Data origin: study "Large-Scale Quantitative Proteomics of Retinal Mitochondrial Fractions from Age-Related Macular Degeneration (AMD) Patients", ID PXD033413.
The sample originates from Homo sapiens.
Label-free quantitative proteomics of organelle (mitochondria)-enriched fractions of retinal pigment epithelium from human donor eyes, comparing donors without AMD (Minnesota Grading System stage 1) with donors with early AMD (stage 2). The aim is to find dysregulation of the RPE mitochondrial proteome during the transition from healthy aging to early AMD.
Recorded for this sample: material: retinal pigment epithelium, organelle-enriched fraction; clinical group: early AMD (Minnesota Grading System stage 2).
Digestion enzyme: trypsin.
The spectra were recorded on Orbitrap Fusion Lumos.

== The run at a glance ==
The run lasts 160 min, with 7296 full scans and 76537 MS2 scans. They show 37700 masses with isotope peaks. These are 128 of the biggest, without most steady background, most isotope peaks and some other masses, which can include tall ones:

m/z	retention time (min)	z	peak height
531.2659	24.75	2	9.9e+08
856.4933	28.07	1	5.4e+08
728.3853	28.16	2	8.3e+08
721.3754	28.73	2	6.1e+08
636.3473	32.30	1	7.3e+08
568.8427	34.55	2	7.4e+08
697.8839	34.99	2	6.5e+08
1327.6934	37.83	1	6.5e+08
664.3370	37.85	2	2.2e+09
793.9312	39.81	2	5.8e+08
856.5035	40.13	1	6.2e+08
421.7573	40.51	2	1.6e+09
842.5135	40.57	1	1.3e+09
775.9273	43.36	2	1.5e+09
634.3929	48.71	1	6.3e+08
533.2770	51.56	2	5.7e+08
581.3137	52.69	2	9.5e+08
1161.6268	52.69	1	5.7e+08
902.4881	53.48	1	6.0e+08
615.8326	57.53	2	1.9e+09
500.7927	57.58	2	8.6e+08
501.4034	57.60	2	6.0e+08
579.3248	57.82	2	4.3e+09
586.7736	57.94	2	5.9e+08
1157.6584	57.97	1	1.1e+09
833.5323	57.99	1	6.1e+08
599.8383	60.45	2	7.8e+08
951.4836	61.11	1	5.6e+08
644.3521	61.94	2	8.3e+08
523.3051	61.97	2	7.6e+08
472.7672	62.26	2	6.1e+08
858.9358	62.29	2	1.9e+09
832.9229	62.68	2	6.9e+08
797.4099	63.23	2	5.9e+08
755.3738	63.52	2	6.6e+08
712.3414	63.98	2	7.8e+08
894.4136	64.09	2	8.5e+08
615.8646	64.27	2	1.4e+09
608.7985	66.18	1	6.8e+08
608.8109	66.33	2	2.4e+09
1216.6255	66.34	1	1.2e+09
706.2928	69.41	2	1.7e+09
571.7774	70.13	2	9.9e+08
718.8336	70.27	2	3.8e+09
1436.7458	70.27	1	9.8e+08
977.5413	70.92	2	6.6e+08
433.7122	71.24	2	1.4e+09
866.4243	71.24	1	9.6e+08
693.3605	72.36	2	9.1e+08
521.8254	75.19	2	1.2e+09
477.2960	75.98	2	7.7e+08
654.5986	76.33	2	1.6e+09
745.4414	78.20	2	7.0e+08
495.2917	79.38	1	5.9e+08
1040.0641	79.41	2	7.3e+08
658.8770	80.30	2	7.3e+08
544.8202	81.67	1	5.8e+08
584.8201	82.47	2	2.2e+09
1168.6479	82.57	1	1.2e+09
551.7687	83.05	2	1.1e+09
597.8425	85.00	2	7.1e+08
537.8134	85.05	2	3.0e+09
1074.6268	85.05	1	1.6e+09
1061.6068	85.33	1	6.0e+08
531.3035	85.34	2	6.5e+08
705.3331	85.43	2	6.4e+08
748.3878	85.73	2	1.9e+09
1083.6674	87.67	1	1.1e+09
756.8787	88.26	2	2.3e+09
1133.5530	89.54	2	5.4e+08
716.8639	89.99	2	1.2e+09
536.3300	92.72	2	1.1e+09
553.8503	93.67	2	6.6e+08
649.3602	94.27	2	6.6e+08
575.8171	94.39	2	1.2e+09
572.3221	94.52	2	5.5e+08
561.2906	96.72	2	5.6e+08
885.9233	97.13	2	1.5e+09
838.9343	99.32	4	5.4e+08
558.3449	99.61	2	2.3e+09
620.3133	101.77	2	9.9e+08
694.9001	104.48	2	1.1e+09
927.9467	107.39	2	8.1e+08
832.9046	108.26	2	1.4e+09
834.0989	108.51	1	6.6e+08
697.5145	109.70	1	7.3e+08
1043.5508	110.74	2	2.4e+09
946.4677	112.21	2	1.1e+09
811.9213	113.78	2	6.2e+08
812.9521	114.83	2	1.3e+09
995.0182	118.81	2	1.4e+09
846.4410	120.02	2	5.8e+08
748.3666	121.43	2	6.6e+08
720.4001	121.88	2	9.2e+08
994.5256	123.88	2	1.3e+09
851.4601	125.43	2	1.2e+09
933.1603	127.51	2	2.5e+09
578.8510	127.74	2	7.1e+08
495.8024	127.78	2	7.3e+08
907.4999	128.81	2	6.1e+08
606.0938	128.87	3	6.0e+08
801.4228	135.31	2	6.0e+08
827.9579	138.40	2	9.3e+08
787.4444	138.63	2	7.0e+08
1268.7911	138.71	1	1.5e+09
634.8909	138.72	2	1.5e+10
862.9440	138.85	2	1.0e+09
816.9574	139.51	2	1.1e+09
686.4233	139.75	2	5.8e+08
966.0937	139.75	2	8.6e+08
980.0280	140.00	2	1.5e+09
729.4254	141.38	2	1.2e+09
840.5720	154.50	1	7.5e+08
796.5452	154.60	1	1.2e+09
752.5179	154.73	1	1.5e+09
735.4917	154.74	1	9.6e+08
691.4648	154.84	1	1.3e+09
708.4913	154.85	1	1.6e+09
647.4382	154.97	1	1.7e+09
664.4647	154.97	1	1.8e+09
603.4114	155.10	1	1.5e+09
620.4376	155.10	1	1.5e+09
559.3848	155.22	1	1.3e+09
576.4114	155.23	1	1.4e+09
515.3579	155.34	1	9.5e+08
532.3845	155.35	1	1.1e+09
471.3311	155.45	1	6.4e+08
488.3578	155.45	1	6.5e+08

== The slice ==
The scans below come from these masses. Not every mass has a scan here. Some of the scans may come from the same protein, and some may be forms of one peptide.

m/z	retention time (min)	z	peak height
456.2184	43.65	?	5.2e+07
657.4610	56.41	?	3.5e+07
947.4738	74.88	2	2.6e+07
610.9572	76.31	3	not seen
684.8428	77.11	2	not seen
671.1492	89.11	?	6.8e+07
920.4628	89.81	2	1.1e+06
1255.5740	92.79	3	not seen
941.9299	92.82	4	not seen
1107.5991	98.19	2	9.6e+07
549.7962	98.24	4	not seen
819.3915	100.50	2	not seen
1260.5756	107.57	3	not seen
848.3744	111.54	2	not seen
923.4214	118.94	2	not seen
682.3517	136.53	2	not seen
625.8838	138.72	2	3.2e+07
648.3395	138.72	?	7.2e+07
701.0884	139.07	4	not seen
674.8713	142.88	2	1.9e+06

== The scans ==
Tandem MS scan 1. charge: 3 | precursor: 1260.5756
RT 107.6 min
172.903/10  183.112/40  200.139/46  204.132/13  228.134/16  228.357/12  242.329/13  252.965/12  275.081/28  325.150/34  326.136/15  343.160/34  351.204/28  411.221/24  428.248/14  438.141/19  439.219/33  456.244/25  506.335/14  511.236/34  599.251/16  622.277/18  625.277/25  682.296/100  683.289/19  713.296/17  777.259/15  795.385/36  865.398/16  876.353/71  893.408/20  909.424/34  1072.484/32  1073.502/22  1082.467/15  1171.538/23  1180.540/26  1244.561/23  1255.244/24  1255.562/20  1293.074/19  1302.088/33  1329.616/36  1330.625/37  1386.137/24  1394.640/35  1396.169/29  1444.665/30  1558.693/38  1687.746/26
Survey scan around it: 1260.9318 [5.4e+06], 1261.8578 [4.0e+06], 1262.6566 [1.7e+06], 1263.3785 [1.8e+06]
Candidate: QVDLC[+57.0215]NYVSVNGATAHP[+15.9949]HIENDGTVYNIGNC[+57.0215]FGK (35%); else QVDLC[+57.0215]NYVSVNGATAHPH[+15.9949]IENDGTVYNIGNC[+57.0215]FGK (25%); else QVDLC[+57.0215]NYVSVNGATAH[+15.9949]PHIENDGTVYNIGNC[+57.0215]FGK (10%)
Protein: Retinoid isomerohydrolase (RPE65, Q16518), if the peptide is right
Peak assignments under the best match: 204.132 is y2, 351.204 is y3, 511.236 is y4, 625.277 is y5, 682.296 is y6, 795.385 is y7, 909.424 is y8, 1072.484 is y9, 1171.538 is y10, 1329.616 is y12, 1444.665 is y13, 1558.693 is y14, 1687.746 is y15, 1180.540 is y21++, 1244.561 is y23++, 1394.640 is y26++, 228.134 is b2, 343.160 is b3, 456.244 is b4, 865.398 is b16++, 1255.562 is y11-NH3, 1293.074 is y24-NH3++, 1386.137 is y26-NH3++, 325.150 is b3-H2O, 326.136 is b3-NH3, 439.219 is b4-NH3, 599.251 is b5-NH3, 713.296 is b6-NH3, 876.353 is b7-NH3, 200.139 is a2, 428.248 is a4, 275.081 is C[+57.0215]N internal, 438.141 is C[+57.0215]NY internal, 1330.625 is y12 iso1

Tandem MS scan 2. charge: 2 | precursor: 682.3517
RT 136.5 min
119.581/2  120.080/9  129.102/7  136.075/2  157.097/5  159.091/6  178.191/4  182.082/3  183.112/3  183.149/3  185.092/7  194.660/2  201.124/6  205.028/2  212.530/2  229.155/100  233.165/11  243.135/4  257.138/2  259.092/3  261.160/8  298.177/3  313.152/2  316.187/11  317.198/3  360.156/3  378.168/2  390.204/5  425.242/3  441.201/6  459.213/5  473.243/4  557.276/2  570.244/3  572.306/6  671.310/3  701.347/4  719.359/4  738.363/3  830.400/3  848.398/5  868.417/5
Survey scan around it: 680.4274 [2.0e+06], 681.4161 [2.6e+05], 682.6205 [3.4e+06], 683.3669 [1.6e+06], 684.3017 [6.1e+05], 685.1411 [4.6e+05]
Candidate: LFETVEELSSPL (99%)
Protein: Retinoid isomerohydrolase (RPE65, Q16518)
Peak assignments: 229.155 is y2, 316.187 is y3, 261.160 is b2, 390.204 is b3, 719.359 is b6, 848.398 is b7, 298.177 is y3-H2O, 473.243 is b4-H2O, 572.306 is b5-H2O, 701.347 is b6-H2O, 830.400 is b7-H2O, 233.165 is a2, 157.097 is SP-CO internal, 183.112 is TV-H2O internal, 185.092 is SP internal, 201.124 is TV internal, 243.135 is EL internal, 259.092 is EE internal, 360.156 is FET-H2O internal, 378.168 is FET internal, 120.080 is immonium F

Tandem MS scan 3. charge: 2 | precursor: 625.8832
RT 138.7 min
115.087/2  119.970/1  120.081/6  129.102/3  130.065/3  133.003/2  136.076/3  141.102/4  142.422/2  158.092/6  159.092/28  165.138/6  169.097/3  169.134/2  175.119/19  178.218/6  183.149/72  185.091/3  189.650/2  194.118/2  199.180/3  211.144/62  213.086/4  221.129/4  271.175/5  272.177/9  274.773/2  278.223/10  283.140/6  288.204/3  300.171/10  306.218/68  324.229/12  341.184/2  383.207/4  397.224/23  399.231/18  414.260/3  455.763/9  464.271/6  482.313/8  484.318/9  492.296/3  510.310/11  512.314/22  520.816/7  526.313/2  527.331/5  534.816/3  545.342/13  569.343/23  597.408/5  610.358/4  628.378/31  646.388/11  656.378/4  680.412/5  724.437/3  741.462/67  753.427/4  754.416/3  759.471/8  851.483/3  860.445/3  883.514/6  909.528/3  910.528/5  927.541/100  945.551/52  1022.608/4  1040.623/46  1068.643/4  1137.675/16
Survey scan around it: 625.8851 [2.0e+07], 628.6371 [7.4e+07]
Candidate: unassigned

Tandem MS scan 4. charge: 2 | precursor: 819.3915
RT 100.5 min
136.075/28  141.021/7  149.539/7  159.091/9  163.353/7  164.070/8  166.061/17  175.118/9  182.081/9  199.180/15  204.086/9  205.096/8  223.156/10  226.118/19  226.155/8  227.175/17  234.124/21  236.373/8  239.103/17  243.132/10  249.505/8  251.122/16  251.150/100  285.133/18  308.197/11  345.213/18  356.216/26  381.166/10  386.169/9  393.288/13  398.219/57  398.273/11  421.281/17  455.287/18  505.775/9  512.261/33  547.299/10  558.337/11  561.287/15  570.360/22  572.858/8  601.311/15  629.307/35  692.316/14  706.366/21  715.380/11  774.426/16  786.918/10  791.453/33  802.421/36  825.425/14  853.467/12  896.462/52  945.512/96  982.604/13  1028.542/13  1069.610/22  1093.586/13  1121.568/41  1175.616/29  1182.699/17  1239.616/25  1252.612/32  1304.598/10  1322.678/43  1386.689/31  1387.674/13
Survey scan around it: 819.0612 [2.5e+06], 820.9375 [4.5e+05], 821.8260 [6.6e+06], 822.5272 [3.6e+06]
Candidate: YGLSAHPVAPQMFGY (99%)
Protein: Sterol carrier protein 2 (SCP2, P22307)
Peak assignments: 182.081 is y1, 239.103 is y2, 386.169 is y3, 1304.598 is y12, 629.307 is b6, 825.425 is b8, 896.462 is b9, 1121.568 is b11, 561.287 is b11++, 1252.612 is b12, 164.070 is y1-H2O, 601.311 is a6, 136.075 is immonium Y

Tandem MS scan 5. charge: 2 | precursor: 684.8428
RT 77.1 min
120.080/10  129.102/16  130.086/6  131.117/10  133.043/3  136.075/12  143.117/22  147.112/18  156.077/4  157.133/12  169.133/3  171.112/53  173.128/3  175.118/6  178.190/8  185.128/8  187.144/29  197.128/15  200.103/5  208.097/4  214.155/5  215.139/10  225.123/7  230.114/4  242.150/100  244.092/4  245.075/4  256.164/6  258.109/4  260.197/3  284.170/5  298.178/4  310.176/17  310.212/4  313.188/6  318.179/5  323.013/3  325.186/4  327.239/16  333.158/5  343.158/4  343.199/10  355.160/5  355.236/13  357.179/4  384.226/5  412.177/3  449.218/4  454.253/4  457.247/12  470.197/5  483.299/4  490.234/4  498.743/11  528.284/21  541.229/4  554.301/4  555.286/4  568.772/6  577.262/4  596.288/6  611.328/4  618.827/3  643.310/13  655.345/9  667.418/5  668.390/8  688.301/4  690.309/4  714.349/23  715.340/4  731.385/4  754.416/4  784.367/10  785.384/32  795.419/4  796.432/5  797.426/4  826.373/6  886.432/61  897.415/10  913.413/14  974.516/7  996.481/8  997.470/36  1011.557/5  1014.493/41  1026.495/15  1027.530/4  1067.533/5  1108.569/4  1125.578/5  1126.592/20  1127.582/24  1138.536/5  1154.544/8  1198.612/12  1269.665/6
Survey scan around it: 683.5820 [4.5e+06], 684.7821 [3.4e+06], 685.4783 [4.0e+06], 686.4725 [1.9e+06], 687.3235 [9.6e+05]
Candidate: TLQLETSFMGNK (99%)
Protein: Rapamycin-insensitive companion of mTOR (RICTOR, Q6R327)
Peak assignments: 147.112 is y1, 318.179 is y3, 449.218 is y4, 596.288 is y5, 784.367 is y7, 913.413 is y8, 1026.495 is y9, 1154.544 is y10, 215.139 is b2, 343.199 is b3, 129.102 is y1-H2O, 130.086 is y1-NH3, 333.158 is y6-H2O++, 568.772 is y10-H2O++, 197.128 is b2-H2O, 325.186 is b3-H2O, 187.144 is a2, 120.080 is immonium F
Probable co-eluting peptide: VAALQTAADAFYK (2+, m/z 684.86): 171.112 is b2, 242.150 is b3, 310.176 is y2, 355.236 is b4, 457.247 is y3, 528.284 is y4, 643.310 is y5, 714.349 is y6, 785.384 is y7, 886.432 is y8, 1014.493 is y9, 1127.582 is y10, 1198.612 is y11

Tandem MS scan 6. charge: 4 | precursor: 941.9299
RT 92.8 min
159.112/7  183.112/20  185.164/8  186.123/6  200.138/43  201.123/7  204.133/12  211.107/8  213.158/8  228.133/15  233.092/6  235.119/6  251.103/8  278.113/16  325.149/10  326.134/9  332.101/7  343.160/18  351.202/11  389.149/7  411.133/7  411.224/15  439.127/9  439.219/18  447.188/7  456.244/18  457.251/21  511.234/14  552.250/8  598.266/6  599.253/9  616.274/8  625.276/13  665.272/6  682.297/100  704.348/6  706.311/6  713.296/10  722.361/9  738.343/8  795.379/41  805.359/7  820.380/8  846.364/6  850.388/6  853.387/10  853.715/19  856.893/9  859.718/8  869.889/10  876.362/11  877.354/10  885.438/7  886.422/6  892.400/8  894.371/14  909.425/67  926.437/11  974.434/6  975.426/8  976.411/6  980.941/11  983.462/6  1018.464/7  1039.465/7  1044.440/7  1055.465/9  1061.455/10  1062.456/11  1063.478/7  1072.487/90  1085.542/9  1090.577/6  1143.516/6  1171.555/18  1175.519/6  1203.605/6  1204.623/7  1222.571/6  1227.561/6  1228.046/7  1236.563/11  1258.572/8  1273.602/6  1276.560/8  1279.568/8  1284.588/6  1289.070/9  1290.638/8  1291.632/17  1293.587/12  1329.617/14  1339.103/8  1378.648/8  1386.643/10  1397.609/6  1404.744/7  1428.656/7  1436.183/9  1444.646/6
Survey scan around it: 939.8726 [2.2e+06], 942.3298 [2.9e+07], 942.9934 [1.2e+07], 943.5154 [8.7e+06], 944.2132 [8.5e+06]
Candidate: QVDLC[+57.0215]N[+0.9840]YVSVNGATAHPHIENDGTVYNIGNC[+57.0215]FGK (80%); else QVDLC[+57.0215]NYVSVN[+0.9840]GATAHPHIENDGTVYNIGNC[+57.0215]FGK (10%)
Protein: Retinoid isomerohydrolase (RPE65, Q16518)
Peak assignments under the best match: 204.133 is y2, 351.202 is y3, 511.234 is y4, 625.276 is y5, 682.297 is y6, 795.379 is y7, 909.425 is y8, 1072.487 is y9, 1171.555 is y10, 1329.617 is y12, 1444.646 is y13, 1236.563 is y23++, 1386.643 is y26++, 1436.183 is y27++, 228.133 is b2, 343.160 is b3, 456.244 is b4, 616.274 is b5, 894.371 is b7, 1293.587 is b11, 1428.656 is b26++, 186.123 is y2-H2O, 665.272 is y6-NH3, 892.400 is y8-NH3, 1055.465 is y9-NH3, 1227.561 is y23-H2O++, 1228.046 is y23-NH3++, 1284.588 is y24-H2O++, 211.107 is b2-NH3, 325.149 is b3-H2O, 326.134 is b3-NH3, 439.219 is b4-NH3, 598.266 is b5-H2O, 599.253 is b5-NH3, 713.296 is b6-H2O, 876.362 is b7-H2O, 975.426 is b8-H2O, 976.411 is b8-NH3, 1062.456 is b9-H2O, 1276.560 is b11-NH3, 856.893 is b16-H2O++, 974.434 is b18-NH3++, 1289.070 is b24-NH3++, 200.138 is a2, 183.112 is TV-H2O internal, 201.123 is TV internal, 235.119 is HP internal, 278.113 is YN internal, 332.101 is GNC[+57.0215] internal, 389.149 is DLC[+57.0215] internal, 439.127 is C[+57.0215]N[+0.9840]Y internal, 706.311 is PHIEND internal

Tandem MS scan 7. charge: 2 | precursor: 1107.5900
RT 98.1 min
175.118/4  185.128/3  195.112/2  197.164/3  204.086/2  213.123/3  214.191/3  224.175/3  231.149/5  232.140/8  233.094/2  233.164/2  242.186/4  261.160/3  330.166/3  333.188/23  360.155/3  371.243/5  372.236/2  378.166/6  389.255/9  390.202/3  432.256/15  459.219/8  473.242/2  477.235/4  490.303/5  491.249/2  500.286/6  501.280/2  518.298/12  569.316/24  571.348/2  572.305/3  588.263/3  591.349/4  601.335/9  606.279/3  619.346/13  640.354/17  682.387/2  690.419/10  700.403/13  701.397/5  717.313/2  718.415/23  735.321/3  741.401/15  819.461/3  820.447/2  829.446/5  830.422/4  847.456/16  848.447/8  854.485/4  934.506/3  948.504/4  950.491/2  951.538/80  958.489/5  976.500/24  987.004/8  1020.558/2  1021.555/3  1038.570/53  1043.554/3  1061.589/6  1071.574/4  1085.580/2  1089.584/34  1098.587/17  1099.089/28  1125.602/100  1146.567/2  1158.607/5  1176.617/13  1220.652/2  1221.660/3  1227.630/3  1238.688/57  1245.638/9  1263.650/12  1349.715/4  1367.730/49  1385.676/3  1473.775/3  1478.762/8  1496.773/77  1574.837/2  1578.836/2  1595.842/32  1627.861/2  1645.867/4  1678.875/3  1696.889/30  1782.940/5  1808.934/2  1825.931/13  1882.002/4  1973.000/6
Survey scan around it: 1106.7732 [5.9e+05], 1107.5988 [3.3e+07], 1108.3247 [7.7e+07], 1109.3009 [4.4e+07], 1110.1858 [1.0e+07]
Candidate: KLFETVEELSSPLTAHVTGR (99%)
Protein: Retinoid isomerohydrolase (RPE65, Q16518)
Peak assignments: 175.118 is y1, 232.140 is y2, 333.188 is y3, 432.256 is y4, 569.316 is y5, 640.354 is y6, 741.401 is y7, 854.485 is y8, 951.538 is y9, 1038.570 is y10, 1125.602 is y11, 1238.688 is y12, 1367.730 is y13, 1496.773 is y14, 1595.842 is y15, 1696.889 is y16, 1825.931 is y17, 1973.000 is y18, 987.004 is y18++, 1043.554 is y19++, 242.186 is b2, 389.255 is b3, 518.298 is b4, 619.346 is b5, 718.415 is b6, 847.456 is b7, 976.500 is b8, 1089.584 is b9, 1176.617 is b10, 1263.650 is b11, 1473.775 is b13, 1574.837 is b14, 1645.867 is b15, 1782.940 is b16, 1882.002 is b17, 934.506 is y9-NH3, 1020.558 is y10-H2O, 1221.660 is y12-NH3, 1349.715 is y13-H2O, 1478.762 is y14-H2O, 1678.875 is y16-H2O, 224.175 is b2-H2O, 371.243 is b3-H2O, 500.286 is b4-H2O, 601.335 is b5-H2O, 700.403 is b6-H2O, 829.446 is b7-H2O, 958.489 is b8-H2O, 1071.574 is b9-H2O, 1158.607 is b10-H2O, 1245.638 is b11-H2O, 1627.861 is b15-H2O, 214.191 is a2, 490.303 is a4, 591.349 is a5, 690.419 is a6, 819.461 is a7, 948.504 is a8, 1061.589 is a9, 1098.587 is p-H2O++, 1099.089 is p-NH3++, 233.164 is LF-CO internal, 261.160 is LF internal, 330.166 is ETV internal, 360.155 is FET-H2O internal, 378.166 is FET internal, 390.202 is LFE internal, 477.235 is FETV internal, 491.249 is LFET internal, 1021.555 is y10-H2O iso1

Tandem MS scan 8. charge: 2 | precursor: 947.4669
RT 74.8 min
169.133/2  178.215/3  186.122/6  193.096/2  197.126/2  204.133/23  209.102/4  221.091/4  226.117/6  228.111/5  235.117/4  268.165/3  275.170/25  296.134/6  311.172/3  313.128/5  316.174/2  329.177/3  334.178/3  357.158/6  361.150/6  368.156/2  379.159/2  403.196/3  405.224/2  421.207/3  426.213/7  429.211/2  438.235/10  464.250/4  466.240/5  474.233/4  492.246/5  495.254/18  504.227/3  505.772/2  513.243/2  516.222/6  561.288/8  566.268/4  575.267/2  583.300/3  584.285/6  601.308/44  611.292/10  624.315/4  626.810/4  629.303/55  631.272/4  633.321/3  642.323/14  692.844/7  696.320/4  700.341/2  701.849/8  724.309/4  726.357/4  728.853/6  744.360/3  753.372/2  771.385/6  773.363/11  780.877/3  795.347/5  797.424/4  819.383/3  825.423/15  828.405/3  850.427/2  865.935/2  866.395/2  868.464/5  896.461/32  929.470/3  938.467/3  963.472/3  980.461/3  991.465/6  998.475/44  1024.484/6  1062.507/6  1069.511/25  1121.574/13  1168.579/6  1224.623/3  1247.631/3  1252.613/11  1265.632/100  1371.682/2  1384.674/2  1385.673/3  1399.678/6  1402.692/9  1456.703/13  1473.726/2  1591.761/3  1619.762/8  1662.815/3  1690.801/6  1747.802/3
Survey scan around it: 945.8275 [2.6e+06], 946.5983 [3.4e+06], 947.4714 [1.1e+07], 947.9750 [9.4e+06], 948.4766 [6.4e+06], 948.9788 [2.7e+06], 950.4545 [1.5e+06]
Relative to scan 4, the neutral mass is about 256.15 Da heavier. Recurring here: scan 4's b6, b8, b9, b11, b11++ and b12. Shifted by that mass: scan 4's y1 to 438.235 (y4 here), y2 to 495.254 (y5 here), y3 to 642.323 (y6 here).
Candidate: YGLSAHPVAPQMFGYAGK (99%)
Protein: Sterol carrier protein 2 (SCP2, P22307)
Peak assignments: 204.133 is y2, 275.170 is y3, 438.235 is y4, 495.254 is y5, 642.323 is y6, 773.363 is y7, 998.475 is y9, 1069.511 is y10, 1168.579 is y11, 1265.632 is y12, 633.321 is y12++, 1402.692 is y13, 701.849 is y13++, 1473.726 is y14, 780.877 is y15++, 865.935 is y17++, 221.091 is b2, 334.178 is b3, 421.207 is b4, 492.246 is b5, 629.303 is b6, 726.357 is b7, 825.423 is b8, 896.461 is b9, 1121.574 is b11, 561.288 is b11++, 1252.613 is b12, 626.810 is b12++, 1399.678 is b13, 700.341 is b13++, 1456.703 is b14, 728.853 is b14++, 1619.762 is b15, 1690.801 is b16, 186.122 is y2-H2O, 1385.673 is y13-NH3, 403.196 is b4-H2O, 474.233 is b5-H2O, 611.292 is b6-H2O, 193.096 is a2, 464.250 is a5, 601.308 is a6, 797.424 is a8, 868.464 is a9, 1224.623 is a12, 1371.682 is a13, 1591.761 is a15, 1662.815 is a16, 938.467 is p-H2O++, 169.133 is PV-CO internal, 197.126 is PV internal, 209.102 is AH internal, 226.117 is PQ internal, 235.117 is HP internal, 268.165 is PVA internal, 296.134 is SAH internal, 357.158 is PQM internal, 405.224 is AHPV internal, 504.227 is PQMF internal, 624.315 is PVAPQM internal, 724.309 is PQMFGY internal

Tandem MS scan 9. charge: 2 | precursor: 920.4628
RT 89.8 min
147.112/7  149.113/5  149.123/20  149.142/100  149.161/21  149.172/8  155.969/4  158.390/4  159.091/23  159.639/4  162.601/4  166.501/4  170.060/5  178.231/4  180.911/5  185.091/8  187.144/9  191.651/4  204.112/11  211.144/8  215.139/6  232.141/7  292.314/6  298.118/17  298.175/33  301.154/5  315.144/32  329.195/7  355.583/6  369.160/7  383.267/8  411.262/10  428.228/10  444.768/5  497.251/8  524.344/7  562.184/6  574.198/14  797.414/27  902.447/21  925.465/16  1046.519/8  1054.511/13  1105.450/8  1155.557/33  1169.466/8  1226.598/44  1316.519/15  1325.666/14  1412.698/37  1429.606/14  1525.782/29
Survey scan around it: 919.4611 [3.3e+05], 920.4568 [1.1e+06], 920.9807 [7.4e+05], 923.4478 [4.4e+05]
Candidate: WQLSVATEQPELEGPR (99%)
Protein: Nucleolar RNA helicase 2 (DDX21, Q9NR30)
Peak assignments: 329.195 is y3, 797.414 is y7, 925.465 is y8, 1054.511 is y9, 1155.557 is y10, 1226.598 is y11, 1325.666 is y12, 1412.698 is y13, 1525.782 is y14, 315.144 is b2, 428.228 is b3, 298.118 is b2-NH3, 497.251 is b4-H2O, 159.091 is immonium W

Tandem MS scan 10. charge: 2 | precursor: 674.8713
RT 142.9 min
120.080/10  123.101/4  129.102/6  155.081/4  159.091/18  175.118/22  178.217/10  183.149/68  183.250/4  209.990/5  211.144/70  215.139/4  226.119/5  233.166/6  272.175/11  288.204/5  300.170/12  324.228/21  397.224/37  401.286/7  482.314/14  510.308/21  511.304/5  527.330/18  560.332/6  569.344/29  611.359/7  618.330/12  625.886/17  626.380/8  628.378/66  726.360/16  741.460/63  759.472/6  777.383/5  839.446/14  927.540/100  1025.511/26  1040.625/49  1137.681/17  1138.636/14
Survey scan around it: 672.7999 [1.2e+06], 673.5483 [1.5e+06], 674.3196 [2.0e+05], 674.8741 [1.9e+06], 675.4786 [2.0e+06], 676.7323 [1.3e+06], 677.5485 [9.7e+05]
Candidate: IPLWLTGS[+79.9663]LLR (95%)
Protein: Retinoid isomerohydrolase (RPE65, Q16518)
Peak assignments: 175.118 is y1, 288.204 is y2, 401.286 is y3, 726.360 is y6, 839.446 is y7, 1025.511 is y8, 618.330 is y10++, 211.144 is b2, 324.228 is b3, 510.308 is b4, 527.330 is y5-H3PO4, 628.378 is y6-H3PO4, 741.460 is y7-H3PO4, 927.540 is y8-H3PO4, 1040.625 is y9-H3PO4, 1137.681 is y10-H3PO4, 569.344 is y10-H3PO4++, 183.149 is a2, 482.314 is a4, 625.886 is p-H3PO4++, 215.139 is LT internal, 272.175 is LW-CO internal, 300.170 is LW internal, 397.224 is PLW internal, 611.359 is PLWLT internal, 159.091 is immonium W

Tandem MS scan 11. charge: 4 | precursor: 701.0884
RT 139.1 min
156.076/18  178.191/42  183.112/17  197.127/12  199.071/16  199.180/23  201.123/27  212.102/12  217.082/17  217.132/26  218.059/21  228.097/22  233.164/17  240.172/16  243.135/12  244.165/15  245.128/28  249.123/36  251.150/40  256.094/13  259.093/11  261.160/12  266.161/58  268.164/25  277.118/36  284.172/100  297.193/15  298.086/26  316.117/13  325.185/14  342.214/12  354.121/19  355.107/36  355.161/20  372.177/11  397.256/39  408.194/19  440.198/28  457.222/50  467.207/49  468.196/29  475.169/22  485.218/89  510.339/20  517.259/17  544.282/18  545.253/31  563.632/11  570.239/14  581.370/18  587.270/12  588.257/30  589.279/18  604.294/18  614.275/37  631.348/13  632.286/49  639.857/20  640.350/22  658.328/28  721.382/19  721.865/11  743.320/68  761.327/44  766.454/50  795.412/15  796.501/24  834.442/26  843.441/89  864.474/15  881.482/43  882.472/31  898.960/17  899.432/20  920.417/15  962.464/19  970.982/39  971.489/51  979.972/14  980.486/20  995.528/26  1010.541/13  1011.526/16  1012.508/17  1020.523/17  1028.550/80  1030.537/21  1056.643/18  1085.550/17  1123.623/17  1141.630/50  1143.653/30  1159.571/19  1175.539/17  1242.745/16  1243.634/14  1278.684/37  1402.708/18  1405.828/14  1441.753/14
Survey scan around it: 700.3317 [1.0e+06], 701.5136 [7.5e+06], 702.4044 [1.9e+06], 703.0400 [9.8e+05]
Candidate: C[+39.9949]GPGLFEVGSEPFYHLFDGQALLHK (70%)
Protein: Retinoid isomerohydrolase (RPE65, Q16518), if the peptide is right
Peak assignments: 284.172 is y2, 397.256 is y3, 510.339 is y4, 581.370 is y5, 766.454 is y7, 881.482 is y8, 1028.550 is y9, 1141.630 is y10, 1278.684 is y11, 639.857 is y11++, 1441.753 is y12, 721.382 is y12++, 843.441 is y14++, 298.086 is b3, 355.107 is b4, 468.196 is b5, 266.161 is y2-H2O, 1010.541 is y9-H2O, 1011.526 is y9-NH3, 1123.623 is y10-H2O, 834.442 is y14-H2O++, 898.960 is y15-H2O++, 970.982 is y17-H2O++, 971.489 is y17-NH3++, 1020.523 is y18-H2O++, 1243.634 is y22-H2O++, 440.198 is a5, 212.102 is GPG internal, 268.164 is PGL internal, 325.185 is GPGL internal, 408.194 is PFY internal, 545.253 is PFYH internal

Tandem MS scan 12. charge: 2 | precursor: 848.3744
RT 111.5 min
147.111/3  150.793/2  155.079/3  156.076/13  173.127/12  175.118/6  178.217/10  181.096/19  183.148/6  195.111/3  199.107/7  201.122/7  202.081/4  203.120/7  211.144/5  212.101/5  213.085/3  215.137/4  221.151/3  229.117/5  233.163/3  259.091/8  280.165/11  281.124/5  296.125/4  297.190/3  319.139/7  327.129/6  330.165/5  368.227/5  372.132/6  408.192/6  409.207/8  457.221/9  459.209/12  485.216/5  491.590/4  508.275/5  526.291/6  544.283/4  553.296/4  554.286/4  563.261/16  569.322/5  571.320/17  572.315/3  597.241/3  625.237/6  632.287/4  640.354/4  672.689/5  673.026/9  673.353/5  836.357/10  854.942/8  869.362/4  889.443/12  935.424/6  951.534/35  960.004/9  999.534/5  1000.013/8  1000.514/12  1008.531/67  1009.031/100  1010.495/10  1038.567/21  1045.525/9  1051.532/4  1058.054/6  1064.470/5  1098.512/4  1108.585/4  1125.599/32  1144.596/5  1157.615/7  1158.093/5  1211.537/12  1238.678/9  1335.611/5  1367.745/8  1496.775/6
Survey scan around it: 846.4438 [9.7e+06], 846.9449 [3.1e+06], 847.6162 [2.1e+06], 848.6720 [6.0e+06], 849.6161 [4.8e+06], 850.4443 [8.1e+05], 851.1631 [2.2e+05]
Candidate: C[+57.0215]GPGLFEVGSEPFYH (90%)
Protein: Retinoid isomerohydrolase (RPE65, Q16518)
Peak assignments: 156.076 is y1, 319.139 is y2, 563.261 is y4, 836.357 is y7, 935.424 is y8, 1064.470 is y9, 1211.537 is y10, 372.132 is b4, 485.216 is b5, 632.287 is b6, 459.209 is y8-H2O++, 457.221 is a5

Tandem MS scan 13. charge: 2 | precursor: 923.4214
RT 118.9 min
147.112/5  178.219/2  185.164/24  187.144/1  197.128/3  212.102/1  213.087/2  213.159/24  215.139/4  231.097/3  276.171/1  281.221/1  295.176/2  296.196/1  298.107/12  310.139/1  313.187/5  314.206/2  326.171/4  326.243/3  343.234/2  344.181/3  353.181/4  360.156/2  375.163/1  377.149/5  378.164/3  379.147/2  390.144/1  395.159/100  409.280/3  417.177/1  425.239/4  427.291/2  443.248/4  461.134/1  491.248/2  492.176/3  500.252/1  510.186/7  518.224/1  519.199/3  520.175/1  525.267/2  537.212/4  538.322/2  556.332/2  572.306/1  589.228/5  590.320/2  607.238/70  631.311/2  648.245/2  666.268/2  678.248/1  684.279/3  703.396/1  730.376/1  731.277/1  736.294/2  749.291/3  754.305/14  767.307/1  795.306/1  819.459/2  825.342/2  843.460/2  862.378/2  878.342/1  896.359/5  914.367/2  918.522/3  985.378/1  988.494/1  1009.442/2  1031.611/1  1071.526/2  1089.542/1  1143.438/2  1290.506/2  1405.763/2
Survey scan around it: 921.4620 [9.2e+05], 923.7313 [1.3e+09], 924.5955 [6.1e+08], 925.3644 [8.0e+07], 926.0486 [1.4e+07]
Candidate: IVITEFGTC[+57.0215]AFPDPC[+47.9847]K (90%)
Protein: Retinoid isomerohydrolase (RPE65, Q16518)
Peak assignments: 147.112 is y1, 298.107 is y2, 395.159 is y3, 510.186 is y4, 607.238 is y5, 754.305 is y6, 825.342 is y7, 985.378 is y8, 1143.438 is y10, 1290.506 is y11, 213.159 is b2, 326.243 is b3, 427.291 is b4, 556.332 is b5, 703.396 is b6, 377.149 is y3-H2O, 492.176 is y4-H2O, 589.228 is y5-H2O, 736.294 is y6-H2O, 409.280 is b4-H2O, 538.322 is b5-H2O, 843.460 is b8-H2O, 185.164 is a2, 187.144 is IT-CO internal, 197.128 is IT-H2O internal, 213.087 is PD internal, 215.139 is IT internal, 231.097 is TE internal, 296.196 is VIT-H2O internal, 310.139 is PDP internal, 314.206 is VIT internal, 326.171 is ITE-H2O internal, 344.181 is ITE internal, 360.156 is FPD internal, 378.164 is TEF internal, 390.144 is GTC[+57.0215]A internal, 443.248 is VITE internal, 461.134 is PDPC[+47.9847] internal, 491.248 is ITEF internal

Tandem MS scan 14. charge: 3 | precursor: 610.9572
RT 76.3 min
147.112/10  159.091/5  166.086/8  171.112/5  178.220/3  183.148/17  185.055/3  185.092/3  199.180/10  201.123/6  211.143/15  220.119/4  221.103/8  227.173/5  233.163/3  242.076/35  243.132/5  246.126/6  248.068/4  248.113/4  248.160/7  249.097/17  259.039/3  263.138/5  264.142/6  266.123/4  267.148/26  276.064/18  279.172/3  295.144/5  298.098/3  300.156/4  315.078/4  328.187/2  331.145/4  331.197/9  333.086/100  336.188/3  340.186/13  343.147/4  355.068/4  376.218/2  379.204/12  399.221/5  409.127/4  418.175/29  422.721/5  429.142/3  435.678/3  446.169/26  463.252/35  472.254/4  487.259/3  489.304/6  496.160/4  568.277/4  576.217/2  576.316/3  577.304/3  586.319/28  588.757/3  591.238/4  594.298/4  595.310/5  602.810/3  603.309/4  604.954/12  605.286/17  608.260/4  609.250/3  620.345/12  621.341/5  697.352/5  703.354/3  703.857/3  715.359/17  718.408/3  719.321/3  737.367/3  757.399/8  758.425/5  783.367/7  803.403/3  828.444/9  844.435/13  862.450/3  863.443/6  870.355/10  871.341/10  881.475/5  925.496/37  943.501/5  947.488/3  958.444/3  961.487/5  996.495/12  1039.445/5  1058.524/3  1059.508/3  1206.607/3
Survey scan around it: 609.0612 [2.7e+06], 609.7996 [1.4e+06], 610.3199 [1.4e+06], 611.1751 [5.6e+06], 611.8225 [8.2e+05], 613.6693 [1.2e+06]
Candidate: QHC[+57.0215]SLFDVSHMLQTK (99%)
Protein: Aminomethyltransferase, mitochondrial (AMT, P48728)
Peak assignments: 147.112 is y1, 248.160 is y2, 376.218 is y3, 489.304 is y4, 620.345 is y5, 757.399 is y6, 379.204 is y6++, 844.435 is y7, 422.721 is y7++, 943.501 is y8, 472.254 is y8++, 1058.524 is y9, 603.309 is y10++, 703.354 is y12++, 783.367 is y13++, 266.123 is b2, 925.496 is y8-H2O, 463.252 is y8-H2O++, 594.298 is y10-H2O++, 248.113 is b2-H2O, 249.097 is b2-NH3, 409.127 is b3-NH3, 496.160 is b4-NH3, 608.260 is b5-H2O, 609.250 is b5-NH3, 870.355 is b7-H2O, 871.341 is b7-NH3, 435.678 is b7-H2O++, 719.321 is b12-H2O++, 604.954 is p-H2O+++, 605.286 is p-NH3+++, 703.857 is y12++ iso1

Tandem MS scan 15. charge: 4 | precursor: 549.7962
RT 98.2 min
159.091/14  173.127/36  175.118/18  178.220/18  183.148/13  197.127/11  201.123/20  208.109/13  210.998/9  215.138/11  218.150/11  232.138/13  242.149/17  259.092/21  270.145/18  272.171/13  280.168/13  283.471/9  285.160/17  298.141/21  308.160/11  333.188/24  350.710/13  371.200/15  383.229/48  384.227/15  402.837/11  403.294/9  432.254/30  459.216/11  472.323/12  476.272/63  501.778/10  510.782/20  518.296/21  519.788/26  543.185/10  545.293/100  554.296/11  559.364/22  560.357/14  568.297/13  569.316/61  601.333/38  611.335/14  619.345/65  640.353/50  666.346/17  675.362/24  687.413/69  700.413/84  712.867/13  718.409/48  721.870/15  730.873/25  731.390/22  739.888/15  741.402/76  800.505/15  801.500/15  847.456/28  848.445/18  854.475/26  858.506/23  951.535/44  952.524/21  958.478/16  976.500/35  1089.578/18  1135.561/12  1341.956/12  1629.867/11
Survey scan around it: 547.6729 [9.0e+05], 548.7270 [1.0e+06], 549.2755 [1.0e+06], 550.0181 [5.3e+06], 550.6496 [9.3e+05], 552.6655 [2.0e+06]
Candidate: KLFETVEELSS[-18.0106]PLTAHVTGR (45%); else KLFETVEELS[-18.0106]SPLTAHVTGR (40%)
Protein: Retinoid isomerohydrolase (RPE65, Q16518)
Peak assignments under the best match: 175.118 is y1, 232.138 is y2, 333.188 is y3, 432.254 is y4, 569.316 is y5, 285.160 is y5++, 640.353 is y6, 741.402 is y7, 371.200 is y7++, 854.475 is y8, 951.535 is y9, 476.272 is y9++, 510.782 is y10++, 554.296 is y11++, 675.362 is y13++, 739.888 is y14++, 518.296 is b4, 619.345 is b5, 718.409 is b6, 847.456 is b7, 976.500 is b8, 1089.578 is b9, 545.293 is b9++, 501.778 is y10-H2O++, 666.346 is y13-H2O++, 730.873 is y14-H2O++, 601.333 is b5-H2O, 700.413 is b6-H2O, 350.710 is b6-H2O++, 958.478 is b8-H2O, 173.127 is TV-CO internal, 197.127 is LT-H2O internal, 201.123 is TV internal, 215.138 is LT internal, 259.092 is EE internal, 270.145 is LSS[-18.0106] internal, 383.229 is PLTA internal

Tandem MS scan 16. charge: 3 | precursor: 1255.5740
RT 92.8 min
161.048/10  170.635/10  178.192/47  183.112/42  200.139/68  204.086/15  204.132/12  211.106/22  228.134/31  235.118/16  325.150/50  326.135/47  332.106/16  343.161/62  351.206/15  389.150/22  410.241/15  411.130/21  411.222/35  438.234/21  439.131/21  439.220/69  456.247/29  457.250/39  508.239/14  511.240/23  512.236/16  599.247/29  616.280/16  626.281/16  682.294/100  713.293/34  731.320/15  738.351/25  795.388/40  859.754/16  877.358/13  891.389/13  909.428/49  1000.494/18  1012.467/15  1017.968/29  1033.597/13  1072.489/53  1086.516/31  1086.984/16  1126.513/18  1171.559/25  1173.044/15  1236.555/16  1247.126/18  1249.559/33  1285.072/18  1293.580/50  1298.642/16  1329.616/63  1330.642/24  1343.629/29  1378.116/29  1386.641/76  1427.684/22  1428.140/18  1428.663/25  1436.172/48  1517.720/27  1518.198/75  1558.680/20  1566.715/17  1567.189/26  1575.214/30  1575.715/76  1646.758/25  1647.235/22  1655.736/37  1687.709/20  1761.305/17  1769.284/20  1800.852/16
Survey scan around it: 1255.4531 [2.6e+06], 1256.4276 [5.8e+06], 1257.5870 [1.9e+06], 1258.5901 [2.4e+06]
Candidate: QVDLC[+57.0215]NYVSVNGATAHPHIENDGTVYNIGNC[+57.0215]FGK selected as M+1 (70%); else QVDLC[+57.0215]N[+0.9840]YVSVNGATAHPHIENDGTVYNIGNC[+57.0215]FGK (10%); else QVDLC[+57.0215]NYVSVN[+0.9840]GATAHPHIENDGTVYNIGNC[+57.0215]FGK (5%)
Protein: Retinoid isomerohydrolase (RPE65, Q16518)
Peak assignments under the best match: 204.132 is y2, 351.206 is y3, 511.240 is y4, 682.294 is y6, 795.388 is y7, 909.428 is y8, 1072.489 is y9, 1171.559 is y10, 1329.616 is y12, 1558.680 is y14, 1687.709 is y15, 1800.852 is y16, 1017.968 is y18++, 1086.516 is y19++, 1236.555 is y23++, 1293.580 is y24++, 1386.641 is y26++, 1436.172 is y27++, 1517.720 is y28++, 228.134 is b2, 343.161 is b3, 456.247 is b4, 616.280 is b5, 1428.140 is b26++, 1285.072 is y24-NH3++, 1378.116 is y26-NH3++, 1427.684 is y27-NH3++, 211.106 is b2-NH3, 325.150 is b3-H2O, 326.135 is b3-NH3, 438.234 is b4-H2O, 439.220 is b4-NH3, 599.247 is b5-NH3, 713.293 is b6-NH3, 1575.715 is b15-NH3, 200.139 is a2, 1249.559 is p-NH3+++, 235.118 is HP internal, 389.150 is DLC[+57.0215] internal

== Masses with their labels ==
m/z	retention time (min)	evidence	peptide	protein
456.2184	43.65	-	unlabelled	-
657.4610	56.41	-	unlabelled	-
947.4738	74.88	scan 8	YGLSAHPVAPQMFGYAGK	SCP2
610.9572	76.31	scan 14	QHC[+57.0215]SLFDVSHMLQTK	AMT
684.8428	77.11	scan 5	TLQLETSFMGNK	RICTOR
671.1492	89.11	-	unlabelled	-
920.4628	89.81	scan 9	WQLSVATEQPELEGPR	DDX21
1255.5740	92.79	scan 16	QVDLC[+57.0215]NYVSVNGATAHPHIENDGTVYNIGNC[+57.0215]FGK selected as M+1 (modification uncertain)	RPE65
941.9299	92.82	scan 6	QVDLC[+57.0215]N[+0.9840]YVSVNGATAHPHIENDGTVYNIGNC[+57.0215]FGK (site uncertain)	RPE65
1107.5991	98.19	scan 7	KLFETVEELSSPLTAHVTGR	RPE65
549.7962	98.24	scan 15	KLFETVEELSS[-18.0106]PLTAHVTGR (site uncertain)	RPE65
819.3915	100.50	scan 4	YGLSAHPVAPQMFGY	SCP2
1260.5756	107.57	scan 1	QVDLC[+57.0215]NYVSVNGATAHP[+15.9949]HIENDGTVYNIGNC[+57.0215]FGK (only a guess)	RPE65, if the peptide is right
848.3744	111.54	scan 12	C[+57.0215]GPGLFEVGSEPFYH	RPE65
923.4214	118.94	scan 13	IVITEFGTC[+57.0215]AFPDPC[+47.9847]K	RPE65
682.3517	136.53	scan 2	LFETVEELSSPL	RPE65
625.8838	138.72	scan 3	unlabelled	-
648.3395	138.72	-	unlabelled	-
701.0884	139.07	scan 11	C[+39.9949]GPGLFEVGSEPFYHLFDGQALLHK (uncertain)	RPE65, if the peptide is right
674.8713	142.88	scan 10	IPLWLTGS[+79.9663]LLR	RPE65

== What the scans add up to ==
- Scans 2, 6, 7, 10, 12, 13, 15 and 16: 6 peptides of Retinoid isomerohydrolase (RPE65, Q16518). These scans cover residues 14-59, 98-113 and 165-198 of its 533 residues. Scans 1 and 11 may belong here too.
- Scans 4 and 8: 2 peptides of Sterol carrier protein 2 (SCP2, P22307). These scans cover residues 151-168 of its 547 residues.